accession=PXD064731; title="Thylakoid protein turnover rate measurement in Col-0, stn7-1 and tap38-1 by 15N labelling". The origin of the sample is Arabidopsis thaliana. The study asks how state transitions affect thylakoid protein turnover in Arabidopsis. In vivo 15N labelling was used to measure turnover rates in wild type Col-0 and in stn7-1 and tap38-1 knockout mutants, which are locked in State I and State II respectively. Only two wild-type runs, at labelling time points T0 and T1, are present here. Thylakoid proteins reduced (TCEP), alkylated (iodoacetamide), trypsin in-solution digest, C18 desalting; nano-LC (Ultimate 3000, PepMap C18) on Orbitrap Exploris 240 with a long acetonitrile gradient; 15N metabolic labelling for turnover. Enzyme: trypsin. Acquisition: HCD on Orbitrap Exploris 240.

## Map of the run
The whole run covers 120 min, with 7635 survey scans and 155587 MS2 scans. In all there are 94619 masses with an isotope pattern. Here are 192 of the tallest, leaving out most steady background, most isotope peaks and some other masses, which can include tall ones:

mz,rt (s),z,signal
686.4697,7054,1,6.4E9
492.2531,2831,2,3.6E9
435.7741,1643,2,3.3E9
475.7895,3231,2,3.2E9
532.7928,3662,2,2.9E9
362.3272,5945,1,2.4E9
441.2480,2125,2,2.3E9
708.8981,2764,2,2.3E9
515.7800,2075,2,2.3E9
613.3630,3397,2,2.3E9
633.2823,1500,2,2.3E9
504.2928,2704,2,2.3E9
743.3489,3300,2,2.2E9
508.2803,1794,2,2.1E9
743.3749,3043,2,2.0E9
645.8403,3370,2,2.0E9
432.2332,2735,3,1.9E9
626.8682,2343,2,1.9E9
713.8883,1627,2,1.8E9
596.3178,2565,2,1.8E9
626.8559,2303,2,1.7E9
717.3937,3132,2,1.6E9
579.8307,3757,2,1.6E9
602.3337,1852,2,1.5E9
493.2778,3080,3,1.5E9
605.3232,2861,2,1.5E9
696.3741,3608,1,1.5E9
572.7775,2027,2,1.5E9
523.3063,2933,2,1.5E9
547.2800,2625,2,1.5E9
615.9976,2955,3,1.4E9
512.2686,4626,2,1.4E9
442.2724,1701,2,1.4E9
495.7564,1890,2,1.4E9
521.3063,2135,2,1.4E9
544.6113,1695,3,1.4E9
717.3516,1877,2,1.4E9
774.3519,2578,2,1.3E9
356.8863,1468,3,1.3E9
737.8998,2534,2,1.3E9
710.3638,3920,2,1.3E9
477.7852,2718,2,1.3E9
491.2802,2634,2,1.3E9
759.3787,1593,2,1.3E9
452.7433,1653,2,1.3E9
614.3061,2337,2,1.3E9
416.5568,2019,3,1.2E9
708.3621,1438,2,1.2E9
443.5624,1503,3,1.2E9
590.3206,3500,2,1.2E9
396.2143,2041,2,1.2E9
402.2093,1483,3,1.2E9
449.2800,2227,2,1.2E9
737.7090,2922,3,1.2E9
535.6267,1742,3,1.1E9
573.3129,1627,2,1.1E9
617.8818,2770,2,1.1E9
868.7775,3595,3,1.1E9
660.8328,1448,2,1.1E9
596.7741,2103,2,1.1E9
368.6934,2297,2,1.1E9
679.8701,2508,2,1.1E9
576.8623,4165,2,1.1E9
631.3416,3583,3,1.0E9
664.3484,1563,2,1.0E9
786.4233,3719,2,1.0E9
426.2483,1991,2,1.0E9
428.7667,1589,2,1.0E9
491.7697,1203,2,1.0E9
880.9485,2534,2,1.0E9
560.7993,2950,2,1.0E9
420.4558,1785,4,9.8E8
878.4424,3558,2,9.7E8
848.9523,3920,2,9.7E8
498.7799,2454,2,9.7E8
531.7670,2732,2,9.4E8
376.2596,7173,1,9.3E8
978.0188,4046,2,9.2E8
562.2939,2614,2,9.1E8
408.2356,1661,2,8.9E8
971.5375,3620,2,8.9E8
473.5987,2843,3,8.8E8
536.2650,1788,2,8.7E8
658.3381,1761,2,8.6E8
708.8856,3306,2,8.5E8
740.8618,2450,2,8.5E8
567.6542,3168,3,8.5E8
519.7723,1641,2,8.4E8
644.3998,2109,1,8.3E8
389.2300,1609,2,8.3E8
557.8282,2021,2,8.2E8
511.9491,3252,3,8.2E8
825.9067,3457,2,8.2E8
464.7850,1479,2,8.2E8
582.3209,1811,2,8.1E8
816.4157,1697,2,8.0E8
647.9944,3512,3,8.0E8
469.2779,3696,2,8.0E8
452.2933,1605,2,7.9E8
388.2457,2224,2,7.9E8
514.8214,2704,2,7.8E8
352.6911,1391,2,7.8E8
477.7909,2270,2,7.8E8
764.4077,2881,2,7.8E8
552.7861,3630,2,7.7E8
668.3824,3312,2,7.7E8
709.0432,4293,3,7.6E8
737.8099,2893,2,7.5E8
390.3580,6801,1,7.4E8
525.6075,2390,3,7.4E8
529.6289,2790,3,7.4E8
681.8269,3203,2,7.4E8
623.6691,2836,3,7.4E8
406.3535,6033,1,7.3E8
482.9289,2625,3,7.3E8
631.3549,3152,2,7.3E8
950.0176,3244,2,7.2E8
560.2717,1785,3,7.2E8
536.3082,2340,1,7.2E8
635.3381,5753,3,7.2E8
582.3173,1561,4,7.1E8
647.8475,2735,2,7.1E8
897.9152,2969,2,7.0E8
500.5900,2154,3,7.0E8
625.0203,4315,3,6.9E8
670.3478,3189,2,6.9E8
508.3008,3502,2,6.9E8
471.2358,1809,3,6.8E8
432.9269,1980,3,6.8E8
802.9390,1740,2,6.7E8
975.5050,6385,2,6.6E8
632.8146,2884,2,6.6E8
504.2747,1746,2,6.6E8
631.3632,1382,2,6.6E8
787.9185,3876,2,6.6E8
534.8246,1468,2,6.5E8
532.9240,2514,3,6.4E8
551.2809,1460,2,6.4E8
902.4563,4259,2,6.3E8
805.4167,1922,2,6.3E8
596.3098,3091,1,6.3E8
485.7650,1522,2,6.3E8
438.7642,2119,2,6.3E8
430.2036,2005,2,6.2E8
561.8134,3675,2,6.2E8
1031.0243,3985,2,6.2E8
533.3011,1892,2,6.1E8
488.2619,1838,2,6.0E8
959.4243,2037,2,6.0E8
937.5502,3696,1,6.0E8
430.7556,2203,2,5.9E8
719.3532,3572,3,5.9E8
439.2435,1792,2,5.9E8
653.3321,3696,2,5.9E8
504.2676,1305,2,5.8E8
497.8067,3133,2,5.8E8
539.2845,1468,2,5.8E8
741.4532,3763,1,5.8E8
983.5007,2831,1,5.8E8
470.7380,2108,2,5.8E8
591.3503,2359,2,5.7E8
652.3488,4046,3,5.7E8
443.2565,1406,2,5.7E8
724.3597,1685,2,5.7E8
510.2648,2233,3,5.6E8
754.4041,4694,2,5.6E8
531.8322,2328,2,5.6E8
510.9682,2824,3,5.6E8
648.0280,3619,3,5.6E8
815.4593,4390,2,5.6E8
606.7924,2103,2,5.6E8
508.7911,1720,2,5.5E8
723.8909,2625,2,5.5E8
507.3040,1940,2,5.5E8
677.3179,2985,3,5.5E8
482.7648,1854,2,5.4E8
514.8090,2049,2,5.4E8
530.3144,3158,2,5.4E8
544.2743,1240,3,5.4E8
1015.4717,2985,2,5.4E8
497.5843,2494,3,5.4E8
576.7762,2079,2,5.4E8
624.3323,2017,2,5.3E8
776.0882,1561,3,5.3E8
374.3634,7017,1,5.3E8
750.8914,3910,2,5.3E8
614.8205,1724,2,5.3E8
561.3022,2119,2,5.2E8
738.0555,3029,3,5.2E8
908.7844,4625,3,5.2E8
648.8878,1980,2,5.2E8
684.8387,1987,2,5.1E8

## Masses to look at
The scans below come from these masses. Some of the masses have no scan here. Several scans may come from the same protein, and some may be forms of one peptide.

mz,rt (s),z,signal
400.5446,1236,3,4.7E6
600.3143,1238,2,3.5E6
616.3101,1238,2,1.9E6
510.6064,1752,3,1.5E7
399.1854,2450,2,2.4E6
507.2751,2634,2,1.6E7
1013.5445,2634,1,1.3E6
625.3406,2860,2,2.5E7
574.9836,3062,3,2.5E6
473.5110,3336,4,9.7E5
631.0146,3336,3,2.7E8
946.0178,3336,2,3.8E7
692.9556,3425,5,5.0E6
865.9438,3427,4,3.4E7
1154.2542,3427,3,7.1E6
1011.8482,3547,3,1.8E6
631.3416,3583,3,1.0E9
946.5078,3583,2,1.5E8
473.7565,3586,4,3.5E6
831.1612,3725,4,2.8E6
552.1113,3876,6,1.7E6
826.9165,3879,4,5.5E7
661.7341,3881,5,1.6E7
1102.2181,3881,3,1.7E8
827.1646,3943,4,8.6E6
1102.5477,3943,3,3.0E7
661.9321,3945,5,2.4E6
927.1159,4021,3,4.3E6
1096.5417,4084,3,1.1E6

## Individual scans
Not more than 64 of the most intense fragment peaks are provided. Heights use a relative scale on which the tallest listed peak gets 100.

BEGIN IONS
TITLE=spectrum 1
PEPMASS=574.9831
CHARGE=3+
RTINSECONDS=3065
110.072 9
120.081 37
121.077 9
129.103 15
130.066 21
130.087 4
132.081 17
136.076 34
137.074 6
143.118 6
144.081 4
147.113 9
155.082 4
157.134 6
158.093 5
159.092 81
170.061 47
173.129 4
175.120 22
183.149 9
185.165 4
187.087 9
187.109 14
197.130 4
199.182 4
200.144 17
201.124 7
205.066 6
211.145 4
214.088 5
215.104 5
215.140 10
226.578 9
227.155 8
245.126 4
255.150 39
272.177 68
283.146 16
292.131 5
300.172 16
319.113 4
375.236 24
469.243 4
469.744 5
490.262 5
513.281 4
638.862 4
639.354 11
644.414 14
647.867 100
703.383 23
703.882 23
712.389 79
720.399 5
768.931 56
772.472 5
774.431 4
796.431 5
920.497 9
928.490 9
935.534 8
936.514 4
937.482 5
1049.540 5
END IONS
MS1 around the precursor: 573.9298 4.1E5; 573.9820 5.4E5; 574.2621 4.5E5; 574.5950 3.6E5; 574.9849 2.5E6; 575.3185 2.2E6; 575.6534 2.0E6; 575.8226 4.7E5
Peptide: WLEPLRGPNGLDLSR 99%
Fragment matches: 155.082 = GP internal, 158.093 = y1-NH3, 159.092 = immonium W, 173.129 = LS-CO internal, 175.120 = y1, 183.149 = PL-CO internal, 201.124 = LS internal, 211.145 = PL internal, 245.126 = y2-NH3, 272.177 = a2, 300.172 = b2, 375.236 = y3, 490.262 = y4, 638.862 = y12-H2O^2, 639.354 = b5, 647.867 = y12^2, 703.383 = y13-H2O^2, 703.882 = y13-NH3^2, 712.389 = y13^2, 768.931 = y14^2, 928.490 = y9

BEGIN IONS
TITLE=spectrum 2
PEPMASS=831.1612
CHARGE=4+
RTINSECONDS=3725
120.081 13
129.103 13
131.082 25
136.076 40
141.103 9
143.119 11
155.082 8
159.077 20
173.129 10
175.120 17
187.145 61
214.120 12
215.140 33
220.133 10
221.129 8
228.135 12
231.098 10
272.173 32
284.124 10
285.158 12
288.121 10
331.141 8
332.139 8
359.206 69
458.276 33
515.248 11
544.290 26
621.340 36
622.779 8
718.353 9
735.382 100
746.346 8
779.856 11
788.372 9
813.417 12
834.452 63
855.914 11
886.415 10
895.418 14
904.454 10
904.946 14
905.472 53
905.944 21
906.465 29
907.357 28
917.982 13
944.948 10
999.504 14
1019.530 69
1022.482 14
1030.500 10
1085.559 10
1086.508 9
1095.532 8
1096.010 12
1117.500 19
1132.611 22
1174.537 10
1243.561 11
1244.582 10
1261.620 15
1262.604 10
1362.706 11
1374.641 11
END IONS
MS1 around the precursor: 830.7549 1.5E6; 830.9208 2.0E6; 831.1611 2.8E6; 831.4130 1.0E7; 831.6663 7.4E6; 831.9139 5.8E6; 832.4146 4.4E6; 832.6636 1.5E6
Peptide: SAEYM[Oxidation]THAPLGSLN[Deamidated]SVGGVATEINAVNYVSPR 65%; else SAEYM[Oxidation]THAPLGSLNSVGGVATEINAVNYVSPR picked at isotope +1 15%
Fragment matches for the leading candidate: 131.082 = a2, 136.076 = immonium Y, 159.077 = b2, 175.120 = y1, 214.120 = VN internal, 221.129 = y4-NH3^2, 228.135 = IN internal, 231.098 = TE internal, 272.173 = y2, 285.158 = NAV internal, 288.121 = b3, 359.206 = y3, 458.276 = y4, 621.340 = y5, 718.353 = y6-NH3, 735.382 = y6, 779.856 = b15-H2O^2, 834.452 = y7, 886.415 = b18-H2O^2, 895.418 = b18^2, 907.357 = b8, 944.948 = b19^2, 1019.530 = y9, 1022.482 = b21-NH3^2, 1086.508 = b22-H2O^2, 1117.500 = b10, 1132.611 = y10, 1174.537 = b11, 1243.561 = b12-H2O, 1244.582 = b25^2, 1362.706 = y12, 1374.641 = b13

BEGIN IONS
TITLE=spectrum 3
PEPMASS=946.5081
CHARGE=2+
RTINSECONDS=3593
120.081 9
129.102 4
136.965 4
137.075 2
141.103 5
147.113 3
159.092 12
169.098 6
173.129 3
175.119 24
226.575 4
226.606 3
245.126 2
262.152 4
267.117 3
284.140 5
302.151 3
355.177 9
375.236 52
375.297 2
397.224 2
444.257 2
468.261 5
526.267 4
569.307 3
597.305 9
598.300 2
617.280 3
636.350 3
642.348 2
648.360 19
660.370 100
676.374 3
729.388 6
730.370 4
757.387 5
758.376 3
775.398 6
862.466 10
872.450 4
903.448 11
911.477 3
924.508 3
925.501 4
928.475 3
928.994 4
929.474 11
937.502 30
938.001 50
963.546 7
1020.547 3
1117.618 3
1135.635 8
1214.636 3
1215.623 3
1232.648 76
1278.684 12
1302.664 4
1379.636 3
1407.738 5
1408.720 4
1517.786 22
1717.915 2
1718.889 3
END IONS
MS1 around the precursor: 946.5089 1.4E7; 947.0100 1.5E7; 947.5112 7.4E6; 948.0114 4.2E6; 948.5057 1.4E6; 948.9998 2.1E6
Peptide: APWLEPLRGPN[Deamidated]GLDLSR 99%
Fragment matches: 141.103 = a2, 159.092 = immonium W, 169.098 = b2, 175.119 = y1, 245.126 = y2-NH3, 262.152 = y2, 284.140 = PW internal, 355.177 = b3, 375.236 = y3, 397.224 = PWL internal, 468.261 = b4, 526.267 = PWLE internal, 569.307 = a5, 597.305 = b5, 636.350 = PLRGPN[Deamidated] internal, 648.360 = y12^2, 660.370 = y6, 757.387 = y7-H2O, 758.376 = y7-NH3, 775.398 = y7, 862.466 = y15^2, 872.450 = y8, 929.474 = y9, 937.502 = p-H2O^2, 938.001 = p-NH3^2, 963.546 = b8, 1117.618 = b10, 1214.636 = b11-H2O, 1215.623 = b11-NH3, 1232.648 = b11, 1278.684 = y12-NH3, 1407.738 = y13-NH3, 1517.786 = b14

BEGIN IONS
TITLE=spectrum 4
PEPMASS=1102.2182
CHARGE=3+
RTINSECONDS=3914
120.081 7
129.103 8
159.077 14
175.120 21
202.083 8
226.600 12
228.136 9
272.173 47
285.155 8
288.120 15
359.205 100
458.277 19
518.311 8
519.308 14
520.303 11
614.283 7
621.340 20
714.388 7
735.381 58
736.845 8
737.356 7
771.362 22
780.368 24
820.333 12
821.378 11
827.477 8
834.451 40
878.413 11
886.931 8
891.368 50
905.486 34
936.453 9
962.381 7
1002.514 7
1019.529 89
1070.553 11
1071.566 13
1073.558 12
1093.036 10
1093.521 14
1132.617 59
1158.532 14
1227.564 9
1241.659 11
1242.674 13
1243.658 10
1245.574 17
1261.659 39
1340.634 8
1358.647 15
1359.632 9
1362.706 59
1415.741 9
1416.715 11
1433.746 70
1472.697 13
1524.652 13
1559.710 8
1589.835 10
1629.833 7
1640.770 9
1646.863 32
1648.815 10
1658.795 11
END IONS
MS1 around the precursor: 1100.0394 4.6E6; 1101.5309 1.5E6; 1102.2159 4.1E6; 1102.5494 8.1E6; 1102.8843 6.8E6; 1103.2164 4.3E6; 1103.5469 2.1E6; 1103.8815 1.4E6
Peptide: SAEYMTHAPLGSLNSVGGVATEINAVNYVSPR 99%
Fragment matches: 159.077 = b2, 175.120 = y1, 202.083 = NS internal, 228.136 = LN internal, 272.173 = y2, 285.155 = NAV internal, 288.120 = b3, 359.205 = y3, 458.277 = y4, 614.283 = b12-H2O^2, 621.340 = y5, 735.381 = y6, 736.845 = b14^2, 771.362 = b15-H2O^2, 780.368 = b15^2, 820.333 = b7, 821.378 = b16-NH3^2, 834.451 = y7, 878.413 = b18-NH3^2, 886.931 = b18^2, 891.368 = b8, 905.486 = y8, 936.453 = b19^2, 1002.514 = y9-NH3, 1019.529 = y9, 1132.617 = y10, 1158.532 = b11, 1227.564 = b12-H2O, 1243.658 = y11-H2O, 1245.574 = b12, 1261.659 = y11, 1340.634 = b13-H2O, 1358.647 = b13, 1362.706 = y12, 1415.741 = y13-H2O, 1416.715 = y13-NH3, 1433.746 = y13, 1472.697 = b14, 1559.710 = b15, 1589.835 = y15, 1629.833 = y16-NH3, 1640.770 = b16-H2O, 1646.863 = y16, 1658.795 = b16

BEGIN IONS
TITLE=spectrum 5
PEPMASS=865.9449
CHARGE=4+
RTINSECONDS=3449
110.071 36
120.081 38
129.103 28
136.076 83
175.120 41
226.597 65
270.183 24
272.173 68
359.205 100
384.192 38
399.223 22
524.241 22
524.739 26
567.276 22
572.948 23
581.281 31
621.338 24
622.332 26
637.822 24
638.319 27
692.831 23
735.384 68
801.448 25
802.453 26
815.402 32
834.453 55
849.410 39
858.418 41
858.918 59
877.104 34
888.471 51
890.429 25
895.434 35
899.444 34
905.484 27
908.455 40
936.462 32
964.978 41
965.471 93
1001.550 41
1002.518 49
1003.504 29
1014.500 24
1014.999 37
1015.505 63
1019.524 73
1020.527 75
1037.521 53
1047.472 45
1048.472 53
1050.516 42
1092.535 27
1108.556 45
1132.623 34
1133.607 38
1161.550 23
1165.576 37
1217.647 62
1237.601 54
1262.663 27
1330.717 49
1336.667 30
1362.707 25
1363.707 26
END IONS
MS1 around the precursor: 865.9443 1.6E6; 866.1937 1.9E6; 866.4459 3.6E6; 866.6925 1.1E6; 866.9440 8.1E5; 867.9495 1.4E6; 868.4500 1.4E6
Against scan 4, this peptide measures about 156.12 Da heavier. Recurring here: that scan's y3, y5, y6, y7, y8, y9, y10 and y12. Moved by the same mass, divided by the ion's charge: that scan's b8 to 1047.472 (b9 here), b15^2 to 858.418 (b16^2 here), b18^2 to 964.978 (b19^2 here), b19^2 to 1014.500 (b20^2 here).
Peptide: RSAEYMTHAPLGSLNSVGGVATEINAVNYVSPR 90%
Fragment matches: 110.071 = immonium H, 136.076 = immonium Y, 175.120 = y1, 272.173 = y2, 359.205 = y3, 524.241 = b9^2, 524.739 = b9^2 iso1, 621.338 = y5, 622.332 = y11-H2O^2, 692.831 = b13-NH3^2, 735.384 = y6, 834.453 = y7, 849.410 = b16-H2O^2, 858.418 = b16^2, 858.918 = b16^2 iso1, 888.471 = y8-NH3, 899.444 = b17-NH3^2, 905.484 = y8, 936.462 = b18^2, 964.978 = b19^2, 965.471 = b19^2 iso1, 1002.518 = y9-NH3, 1014.500 = b20^2, 1014.999 = b20^2 iso1, 1015.505 = b20^2 iso2, 1019.524 = y9, 1020.527 = y9 iso1, 1047.472 = b9, 1048.472 = b9 iso1, 1132.623 = y10, 1362.707 = y12, 1363.707 = b27^2

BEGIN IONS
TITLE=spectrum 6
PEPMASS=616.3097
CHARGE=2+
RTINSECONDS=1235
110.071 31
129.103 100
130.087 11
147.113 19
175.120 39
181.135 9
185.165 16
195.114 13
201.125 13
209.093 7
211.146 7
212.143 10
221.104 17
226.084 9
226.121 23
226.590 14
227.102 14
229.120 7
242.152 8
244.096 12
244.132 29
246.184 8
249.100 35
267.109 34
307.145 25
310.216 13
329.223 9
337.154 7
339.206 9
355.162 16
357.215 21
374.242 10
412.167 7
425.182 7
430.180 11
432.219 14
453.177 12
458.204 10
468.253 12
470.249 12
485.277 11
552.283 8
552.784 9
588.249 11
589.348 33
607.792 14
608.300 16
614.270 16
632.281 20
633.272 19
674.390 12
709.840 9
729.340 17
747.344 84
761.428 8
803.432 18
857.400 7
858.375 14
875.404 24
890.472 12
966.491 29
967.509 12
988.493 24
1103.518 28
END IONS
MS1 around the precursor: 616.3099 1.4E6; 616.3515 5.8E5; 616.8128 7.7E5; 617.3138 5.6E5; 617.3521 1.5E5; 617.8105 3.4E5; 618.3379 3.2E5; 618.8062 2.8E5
Peptide: KDIQPW[Dioxidation]QER 85%
Fragment matches: 175.120 = y1, 226.121 = b2-H2O, 227.102 = b2-NH3, 244.132 = b2, 329.223 = a3, 339.206 = b3-H2O, 357.215 = b3, 432.219 = y3, 468.253 = b4-NH3, 485.277 = b4, 607.792 = p-NH3^2, 632.281 = y4-H2O, 633.272 = y4-NH3, 729.340 = y5-H2O, 747.344 = y5, 857.400 = y6-H2O, 858.375 = y6-NH3, 875.404 = y6, 988.493 = y7, 1103.518 = y8

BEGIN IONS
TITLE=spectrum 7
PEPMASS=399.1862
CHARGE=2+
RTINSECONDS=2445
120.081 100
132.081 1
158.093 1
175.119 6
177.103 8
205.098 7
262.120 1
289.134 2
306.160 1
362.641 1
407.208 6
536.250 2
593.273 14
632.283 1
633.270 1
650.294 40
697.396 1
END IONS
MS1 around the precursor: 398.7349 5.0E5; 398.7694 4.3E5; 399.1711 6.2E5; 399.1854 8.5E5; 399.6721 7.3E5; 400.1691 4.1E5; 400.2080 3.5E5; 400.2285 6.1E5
Peptide: FGGETMR 99%
Fragment matches: 120.081 = immonium F, 158.093 = y1-NH3, 175.119 = y1, 177.103 = a2, 205.098 = b2, 262.120 = b3, 289.134 = y2-NH3, 306.160 = y2, 407.208 = y3, 536.250 = y4, 593.273 = y5, 632.283 = y6-H2O, 633.270 = y6-NH3, 650.294 = y6

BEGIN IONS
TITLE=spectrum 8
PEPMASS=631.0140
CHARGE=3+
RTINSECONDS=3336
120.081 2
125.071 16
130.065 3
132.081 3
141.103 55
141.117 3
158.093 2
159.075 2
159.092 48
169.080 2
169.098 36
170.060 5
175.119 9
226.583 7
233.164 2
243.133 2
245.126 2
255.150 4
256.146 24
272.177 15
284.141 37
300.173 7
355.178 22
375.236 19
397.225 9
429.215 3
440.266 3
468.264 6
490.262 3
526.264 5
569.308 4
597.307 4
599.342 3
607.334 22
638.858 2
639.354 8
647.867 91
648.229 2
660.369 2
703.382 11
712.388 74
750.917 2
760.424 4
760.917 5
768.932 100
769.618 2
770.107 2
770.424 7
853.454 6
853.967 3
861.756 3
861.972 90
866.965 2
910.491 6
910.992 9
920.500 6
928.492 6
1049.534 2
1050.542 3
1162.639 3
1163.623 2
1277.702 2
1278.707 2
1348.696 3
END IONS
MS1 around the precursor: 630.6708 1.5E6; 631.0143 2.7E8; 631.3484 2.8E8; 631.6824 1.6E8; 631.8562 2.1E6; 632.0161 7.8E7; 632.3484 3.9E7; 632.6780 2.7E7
Relative to scan 3, this peptide measures about 0.98 Da lighter. Shared peaks include that scan's b2, b3, b4, b5, y1, y3 and y6. Moved by the same mass, divided by the ion's charge: scan 3's y9 to 928.492, y12^2 to 647.867, y15^2 to 861.972.
Peptide: APWLEPLRGPNGLDLSR 99%
Fragment matches: 141.103 = a2, 158.093 = y1-NH3, 159.092 = immonium W, 169.098 = b2, 175.119 = y1, 243.133 = LE internal, 245.126 = y2-NH3, 256.146 = PW-CO internal, 272.177 = WL-CO internal, 284.141 = PW internal, 300.173 = WL internal, 355.178 = b3, 375.236 = y3, 397.225 = PWL internal, 429.215 = WLE internal, 440.266 = a4, 468.264 = b4, 490.262 = y4, 526.264 = PWLE internal, 569.308 = a5, 597.307 = b5, 599.342 = y11^2, 607.334 = b11-H2O^2, 638.858 = y12-H2O^2, 639.354 = y12-NH3^2, 647.867 = y12^2, 660.369 = y6, 703.382 = y13-H2O^2, 712.388 = y13^2, 760.424 = y14-NH3^2, 768.932 = y14^2, 853.454 = y8-H2O, 861.972 = y15^2, 910.491 = y16^2, 910.992 = y16^2 iso1, 928.492 = y9, 1277.702 = y12-NH3, 1278.707 = y12-NH3 iso1

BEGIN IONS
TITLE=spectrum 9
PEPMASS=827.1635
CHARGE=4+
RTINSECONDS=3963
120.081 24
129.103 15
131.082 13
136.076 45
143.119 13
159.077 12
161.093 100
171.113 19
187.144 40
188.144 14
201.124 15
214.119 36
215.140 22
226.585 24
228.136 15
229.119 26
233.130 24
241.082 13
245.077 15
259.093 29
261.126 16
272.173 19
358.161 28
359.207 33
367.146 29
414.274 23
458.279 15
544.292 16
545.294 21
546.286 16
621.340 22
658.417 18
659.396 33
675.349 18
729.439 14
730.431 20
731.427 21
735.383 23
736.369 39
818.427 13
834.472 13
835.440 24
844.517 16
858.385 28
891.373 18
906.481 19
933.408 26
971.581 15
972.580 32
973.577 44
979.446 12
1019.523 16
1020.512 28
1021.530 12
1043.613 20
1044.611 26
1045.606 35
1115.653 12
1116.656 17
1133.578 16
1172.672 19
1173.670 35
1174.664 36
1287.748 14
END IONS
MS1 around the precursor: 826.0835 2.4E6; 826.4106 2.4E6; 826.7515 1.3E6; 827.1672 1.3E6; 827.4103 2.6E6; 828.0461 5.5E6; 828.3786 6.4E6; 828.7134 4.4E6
Relative to scan 4, this peptide measures about 0.99 Da heavier. Recurring here: scan 4's b2, b8, y2, y3, y4 and y5. Shifted by that mass: that scan's y6 to 736.369, y7 to 835.440, y8 to 906.481, y9 to 1020.512.
Peptide: SAEYMTHAPLGSLNSVGGVATEINAVN[Deamidated]YVSPR 90%
Fragment matches: 131.082 = a2, 136.076 = immonium Y, 159.077 = b2, 214.119 = VGG internal, 228.136 = GVA internal, 272.173 = y2, 359.207 = y3, 458.279 = y4, 621.340 = y5, 736.369 = y6, 835.440 = y7, 891.373 = b8, 906.481 = y8, 1020.512 = y9

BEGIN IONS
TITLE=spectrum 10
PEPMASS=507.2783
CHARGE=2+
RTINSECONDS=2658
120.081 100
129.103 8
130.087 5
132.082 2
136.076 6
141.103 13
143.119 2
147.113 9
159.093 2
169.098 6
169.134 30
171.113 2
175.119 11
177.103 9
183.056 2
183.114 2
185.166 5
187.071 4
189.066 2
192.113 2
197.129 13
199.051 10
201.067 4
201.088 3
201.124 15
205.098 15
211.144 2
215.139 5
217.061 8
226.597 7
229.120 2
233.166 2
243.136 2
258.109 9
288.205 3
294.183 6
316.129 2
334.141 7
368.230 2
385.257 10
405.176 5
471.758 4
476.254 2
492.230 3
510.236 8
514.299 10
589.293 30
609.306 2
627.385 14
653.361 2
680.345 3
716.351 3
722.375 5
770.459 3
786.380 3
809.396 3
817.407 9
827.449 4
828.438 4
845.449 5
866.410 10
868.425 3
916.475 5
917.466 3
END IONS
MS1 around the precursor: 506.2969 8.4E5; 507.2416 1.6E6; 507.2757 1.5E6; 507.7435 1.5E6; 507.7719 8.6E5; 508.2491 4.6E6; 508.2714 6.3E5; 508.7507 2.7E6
Relative to scan 8, the neutral mass is about 877.48 Da lighter. Shared peaks include scan 8's b2 and y1. Shifted by that mass, divided by the ion's charge: that scan's y16^2 to 471.758 (y7^2 here).
Peptide: APW[Dioxidation]LEPLR 90%
Fragment matches: 141.103 = a2, 159.093 = immonium W, 169.098 = b2, 175.119 = y1, 288.205 = y2, 368.230 = y3-NH3, 385.257 = y3, 471.758 = y7^2, 514.299 = y4, 627.385 = y5, 827.449 = y6-H2O, 845.449 = y6

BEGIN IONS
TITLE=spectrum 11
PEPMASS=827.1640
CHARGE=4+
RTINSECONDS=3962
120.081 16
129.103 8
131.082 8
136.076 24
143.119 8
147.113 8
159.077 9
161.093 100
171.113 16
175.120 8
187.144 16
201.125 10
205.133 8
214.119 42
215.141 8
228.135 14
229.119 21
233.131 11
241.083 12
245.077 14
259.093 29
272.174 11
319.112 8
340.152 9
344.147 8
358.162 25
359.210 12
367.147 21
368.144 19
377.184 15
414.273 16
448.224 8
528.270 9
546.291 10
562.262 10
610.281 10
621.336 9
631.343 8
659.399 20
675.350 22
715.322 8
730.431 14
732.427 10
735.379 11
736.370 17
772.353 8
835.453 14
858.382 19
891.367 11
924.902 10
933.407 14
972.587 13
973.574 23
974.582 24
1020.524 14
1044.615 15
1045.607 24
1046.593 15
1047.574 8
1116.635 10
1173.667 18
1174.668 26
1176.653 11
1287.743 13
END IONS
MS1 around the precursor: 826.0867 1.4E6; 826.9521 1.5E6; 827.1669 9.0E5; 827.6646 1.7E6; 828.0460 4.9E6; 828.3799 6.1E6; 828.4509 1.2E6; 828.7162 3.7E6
Same precursor as scan 9 and at about the same time. The peaks in common include that scan's b2, b8, y2, y3, y5, y6 and y9.
Peptide: SAEYMTHAPLGSLNSVGGVATEINAVN[Deamidated]YVSPR 55%; else SAEYMTHAPLGSLNSVGGVATEIN[Deamidated]AVNYVSPR 25%
Fragment matches for the leading candidate: 131.082 = a2, 136.076 = immonium Y, 159.077 = b2, 175.120 = y1, 272.174 = y2, 359.210 = y3, 621.336 = y5, 736.370 = y6, 891.367 = b8, 1020.524 = y9

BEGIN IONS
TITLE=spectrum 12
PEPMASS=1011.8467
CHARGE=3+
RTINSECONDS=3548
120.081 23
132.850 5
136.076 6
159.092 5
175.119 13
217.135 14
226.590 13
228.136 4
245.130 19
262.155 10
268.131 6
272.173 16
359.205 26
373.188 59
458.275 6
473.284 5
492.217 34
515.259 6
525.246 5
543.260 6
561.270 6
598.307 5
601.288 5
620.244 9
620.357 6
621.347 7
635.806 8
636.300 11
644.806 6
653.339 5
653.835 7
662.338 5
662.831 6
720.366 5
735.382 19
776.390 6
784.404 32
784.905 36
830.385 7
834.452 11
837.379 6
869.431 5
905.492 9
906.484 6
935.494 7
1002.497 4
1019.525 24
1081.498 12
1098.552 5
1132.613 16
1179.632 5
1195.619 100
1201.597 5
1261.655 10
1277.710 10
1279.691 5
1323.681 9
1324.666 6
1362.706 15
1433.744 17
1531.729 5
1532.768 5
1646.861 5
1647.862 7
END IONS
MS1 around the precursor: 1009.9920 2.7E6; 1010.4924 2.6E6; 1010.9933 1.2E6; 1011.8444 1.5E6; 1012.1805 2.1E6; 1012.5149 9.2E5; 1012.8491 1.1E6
Compared with scan 4, the neutral mass is about 271.11 Da lighter. The peaks in common include scan 4's y7, y8, y9, y10, y11, y12, y13 and y16. Moved by the same mass, divided by the ion's charge: scan 4's b8 to 620.244 (b5 here), b14^2 to 601.288 (b11^2 here), b15^2 to 644.806 (b12^2 here).
Peptide: YM[Oxidation]THAPLGSLNSVGGVATEINAVNYVSPR 95%
Fragment matches: 136.076 = immonium Y, 175.119 = y1, 228.136 = GVA internal, 272.173 = y2, 359.205 = y3, 458.275 = y4, 601.288 = b11^2, 620.244 = b5, 621.347 = y5, 635.806 = b12-H2O^2, 636.300 = b12-NH3^2, 644.806 = b12^2, 735.382 = y6, 830.385 = b7, 834.452 = y7, 905.492 = y8, 1002.497 = y9-NH3, 1019.525 = y9, 1132.613 = y10, 1261.655 = y11, 1323.681 = b13-CH4SO, 1362.706 = y12, 1433.744 = y13, 1646.861 = y16, 1647.862 = y16 iso1

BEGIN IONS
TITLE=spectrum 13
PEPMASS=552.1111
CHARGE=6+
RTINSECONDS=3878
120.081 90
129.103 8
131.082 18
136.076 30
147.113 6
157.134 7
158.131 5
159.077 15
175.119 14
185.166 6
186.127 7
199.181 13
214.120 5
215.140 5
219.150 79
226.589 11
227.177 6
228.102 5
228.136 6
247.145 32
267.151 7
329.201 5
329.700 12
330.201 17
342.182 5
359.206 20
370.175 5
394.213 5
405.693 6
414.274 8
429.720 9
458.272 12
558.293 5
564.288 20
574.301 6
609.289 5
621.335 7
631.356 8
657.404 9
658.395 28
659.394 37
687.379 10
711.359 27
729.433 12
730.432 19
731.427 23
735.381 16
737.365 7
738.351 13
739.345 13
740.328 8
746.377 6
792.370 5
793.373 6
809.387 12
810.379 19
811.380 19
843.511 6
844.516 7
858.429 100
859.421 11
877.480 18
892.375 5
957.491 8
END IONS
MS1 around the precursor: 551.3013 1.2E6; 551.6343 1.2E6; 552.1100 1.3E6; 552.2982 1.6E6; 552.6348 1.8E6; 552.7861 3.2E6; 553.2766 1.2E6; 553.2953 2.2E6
Peptide: SAEYMTHAPLGSLN[Deamidated]SVGGVATEINAVNYVSPR picked at isotope +2 30%; else SAEYMTHAPLGSLNSVGGVATEIN[Deamidated]AVNYVSPR picked at isotope +2 15%; else SAEYMTHAPLGSLNSVGGVATEINAVNYVSPR picked at isotope +3 10%
Fragment matches for the leading candidate: 131.082 = a2, 136.076 = immonium Y, 159.077 = b2, 175.119 = y1, 342.182 = y3-NH3, 359.206 = y3, 458.272 = y4, 558.293 = y10-NH3^2, 621.335 = y5, 735.381 = y6

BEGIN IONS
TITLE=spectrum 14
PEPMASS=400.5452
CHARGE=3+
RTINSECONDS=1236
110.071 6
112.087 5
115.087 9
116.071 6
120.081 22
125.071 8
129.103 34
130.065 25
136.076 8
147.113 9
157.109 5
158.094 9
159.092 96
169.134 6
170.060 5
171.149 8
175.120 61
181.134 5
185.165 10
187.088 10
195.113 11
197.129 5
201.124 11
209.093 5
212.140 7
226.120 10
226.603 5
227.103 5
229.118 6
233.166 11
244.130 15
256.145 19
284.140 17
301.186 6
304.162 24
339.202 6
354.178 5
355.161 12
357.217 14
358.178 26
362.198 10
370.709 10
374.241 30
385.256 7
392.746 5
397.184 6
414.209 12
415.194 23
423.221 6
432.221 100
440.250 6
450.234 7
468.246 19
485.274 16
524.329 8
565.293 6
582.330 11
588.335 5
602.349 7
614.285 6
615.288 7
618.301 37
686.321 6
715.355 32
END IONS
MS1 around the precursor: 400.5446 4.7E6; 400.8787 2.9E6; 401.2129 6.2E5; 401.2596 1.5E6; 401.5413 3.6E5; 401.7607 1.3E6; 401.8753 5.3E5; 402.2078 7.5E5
Against scan 6, the neutral mass is about 31.99 Da lighter. Recurring here: that scan's b2, b3, b4, y1 and y3. Shifted by that mass: scan 6's y5 to 715.355.
Peptide: KDIQPWQER 99%
Fragment matches: 112.087 = immonium R-NH3, 157.109 = y1-H2O, 158.094 = y1-NH3, 159.092 = immonium W, 175.120 = y1, 201.124 = DI-CO internal, 226.120 = b2-H2O, 227.103 = b2-NH3, 229.118 = DI internal, 244.130 = b2, 256.145 = PW-CO internal, 284.140 = PW internal, 304.162 = y2, 339.202 = b3-H2O, 357.217 = b3, 358.178 = y5^2, 414.209 = y3-H2O, 415.194 = y3-NH3, 432.221 = y3, 468.246 = b4-NH3, 485.274 = b4, 582.330 = b5, 618.301 = y4, 715.355 = y5

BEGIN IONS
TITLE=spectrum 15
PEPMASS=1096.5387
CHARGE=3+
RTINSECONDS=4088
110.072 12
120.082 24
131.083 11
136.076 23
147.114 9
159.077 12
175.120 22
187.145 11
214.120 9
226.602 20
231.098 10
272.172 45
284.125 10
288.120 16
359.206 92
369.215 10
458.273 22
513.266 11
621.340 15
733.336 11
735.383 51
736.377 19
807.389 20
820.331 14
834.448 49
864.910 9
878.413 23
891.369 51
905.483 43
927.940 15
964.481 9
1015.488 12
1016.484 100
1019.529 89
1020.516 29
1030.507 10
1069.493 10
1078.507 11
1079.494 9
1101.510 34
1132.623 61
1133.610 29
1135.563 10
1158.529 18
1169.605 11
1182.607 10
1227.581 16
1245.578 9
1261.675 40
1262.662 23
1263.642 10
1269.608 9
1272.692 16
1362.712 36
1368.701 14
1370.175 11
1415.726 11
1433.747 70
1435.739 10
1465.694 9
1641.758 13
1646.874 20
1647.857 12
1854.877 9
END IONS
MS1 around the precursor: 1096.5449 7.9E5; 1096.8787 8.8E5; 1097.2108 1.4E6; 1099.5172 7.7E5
Compared with scan 4, this peptide measures about 17.04 Da lighter. Recurring here: that scan's y7, y8, y9, y10, y11, y12, y13 and y16. Moved by the same mass, divided by the ion's charge: that scan's b16 to 1641.758, b18^2 to 878.413, b19^2 to 927.940.
Peptide: SAEYMTHAPLGSLN[Ammonia-loss]SVGGVATEINAVNYVSPR 70%
Fragment matches: 110.072 = immonium H, 131.083 = a2, 136.076 = immonium Y, 159.077 = b2, 175.120 = y1, 214.120 = VN internal, 231.098 = TE internal, 272.172 = y2, 284.125 = N[Ammonia-loss]SV internal, 288.120 = b3, 359.206 = y3, 458.273 = y4, 621.340 = y5, 735.383 = y6, 820.331 = b7, 834.448 = y7, 878.413 = b18^2, 891.369 = b8, 905.483 = y8, 927.940 = b19^2, 1019.529 = y9, 1069.493 = b22-H2O^2, 1078.507 = b22^2, 1101.510 = b10, 1132.623 = y10, 1158.529 = b11, 1227.581 = b25^2, 1245.578 = b12, 1261.675 = y11, 1362.712 = y12, 1415.726 = y13-H2O, 1433.747 = y13, 1641.758 = b16, 1646.874 = y16, 1854.877 = b19

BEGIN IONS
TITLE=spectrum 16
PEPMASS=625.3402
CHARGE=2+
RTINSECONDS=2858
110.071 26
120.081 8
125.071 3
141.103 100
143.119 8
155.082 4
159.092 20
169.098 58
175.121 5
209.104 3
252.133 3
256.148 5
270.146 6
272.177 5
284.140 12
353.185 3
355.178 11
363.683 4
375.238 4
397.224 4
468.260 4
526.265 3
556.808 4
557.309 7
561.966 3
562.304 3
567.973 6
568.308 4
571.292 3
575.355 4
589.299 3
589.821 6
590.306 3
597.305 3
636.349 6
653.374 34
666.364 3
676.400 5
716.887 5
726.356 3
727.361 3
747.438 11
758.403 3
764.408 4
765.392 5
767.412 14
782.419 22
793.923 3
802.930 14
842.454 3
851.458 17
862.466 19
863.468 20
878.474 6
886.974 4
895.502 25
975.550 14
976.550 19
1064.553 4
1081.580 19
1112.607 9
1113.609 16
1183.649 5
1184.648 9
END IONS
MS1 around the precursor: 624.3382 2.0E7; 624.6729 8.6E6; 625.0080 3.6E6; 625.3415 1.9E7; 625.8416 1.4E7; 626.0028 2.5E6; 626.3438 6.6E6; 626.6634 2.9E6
Compared with scan 8, the neutral mass is about 641.35 Da lighter. The peaks in common include scan 8's b2, b3, b4 and b5. Shifted by that mass, divided by the ion's charge: scan 8's y16^2 to 589.821 (y10^2 here).
Peptide: APWLEPLRGPN 99%
Fragment matches: 141.103 = a2, 155.082 = GP internal, 159.092 = immonium W, 169.098 = b2, 284.140 = PW internal, 355.178 = b3, 397.224 = PWL internal, 468.260 = b4, 526.265 = PWLE internal, 589.821 = y10^2, 597.305 = b5, 636.349 = y6-NH3, 653.374 = y6, 764.408 = y7-H2O, 765.392 = y7-NH3, 782.419 = y7, 878.474 = y8-NH3, 895.502 = y8, 1064.553 = y9-NH3, 1081.580 = y9

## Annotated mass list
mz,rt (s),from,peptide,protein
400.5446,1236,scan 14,KDIQPWQER,psbC
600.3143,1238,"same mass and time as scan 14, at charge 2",KDIQPWQER,psbC
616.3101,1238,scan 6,KDIQPW[Dioxidation]QER,psbC
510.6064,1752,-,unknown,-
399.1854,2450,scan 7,FGGETMR,psbC
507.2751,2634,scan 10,APW[Dioxidation]LEPLR,psbC
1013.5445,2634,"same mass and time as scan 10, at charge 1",APW[Dioxidation]LEPLR,psbC
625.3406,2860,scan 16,APWLEPLRGPN,psbC
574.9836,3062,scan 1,WLEPLRGPNGLDLSR,psbC
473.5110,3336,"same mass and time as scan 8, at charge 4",APWLEPLRGPNGLDLSR,psbC
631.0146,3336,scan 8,APWLEPLRGPNGLDLSR,psbC
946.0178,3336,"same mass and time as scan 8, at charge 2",APWLEPLRGPNGLDLSR,psbC
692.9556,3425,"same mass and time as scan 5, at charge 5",RSAEYMTHAPLGSLNSVGGVATEINAVNYVSPR,psbC
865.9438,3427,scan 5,RSAEYMTHAPLGSLNSVGGVATEINAVNYVSPR,psbC
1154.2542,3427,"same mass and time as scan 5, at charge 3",RSAEYMTHAPLGSLNSVGGVATEINAVNYVSPR,psbC
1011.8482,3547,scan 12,YM[Oxidation]THAPLGSLNSVGGVATEINAVNYVSPR,psbC
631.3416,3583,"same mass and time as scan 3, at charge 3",APWLEPLRGPN[Deamidated]GLDLSR,psbC
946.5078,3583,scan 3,APWLEPLRGPN[Deamidated]GLDLSR,psbC
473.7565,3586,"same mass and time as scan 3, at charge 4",APWLEPLRGPN[Deamidated]GLDLSR,psbC
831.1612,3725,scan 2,SAEYM[Oxidation]THAPLGSLN[Deamidated]SVGGVATEINAVNYVSPR (uncertain),psbC
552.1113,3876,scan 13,SAEYMTHAPLGSLN[Deamidated]SVGGVATEINAVNYVSPR picked at isotope +2 (only a guess),"psbC, if the peptide is right"
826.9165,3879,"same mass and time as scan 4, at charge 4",SAEYMTHAPLGSLNSVGGVATEINAVNYVSPR,psbC
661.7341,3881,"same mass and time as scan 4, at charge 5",SAEYMTHAPLGSLNSVGGVATEINAVNYVSPR,psbC
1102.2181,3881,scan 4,SAEYMTHAPLGSLNSVGGVATEINAVNYVSPR,psbC
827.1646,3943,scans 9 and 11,SAEYMTHAPLGSLNSVGGVATEINAVN[Deamidated]YVSPR,psbC
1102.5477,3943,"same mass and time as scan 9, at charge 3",SAEYMTHAPLGSLNSVGGVATEINAVN[Deamidated]YVSPR,psbC
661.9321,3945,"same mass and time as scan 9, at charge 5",SAEYMTHAPLGSLNSVGGVATEINAVN[Deamidated]YVSPR,psbC
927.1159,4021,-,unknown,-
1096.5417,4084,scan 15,SAEYMTHAPLGSLN[Ammonia-loss]SVGGVATEINAVNYVSPR (uncertain),"psbC, if the peptide is right"

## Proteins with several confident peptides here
- Scans 1, 2, 3, 4, 5, 6, 7, 8, 9, 10, 12, 14 and 16: 9 peptides of Photosystem II CP43 reaction center protein (psbC, P56778). These scans cover residues 351-357, 363-379 and 382-423 of its 473 residues. Scans 11, 13 and 15 may belong here too.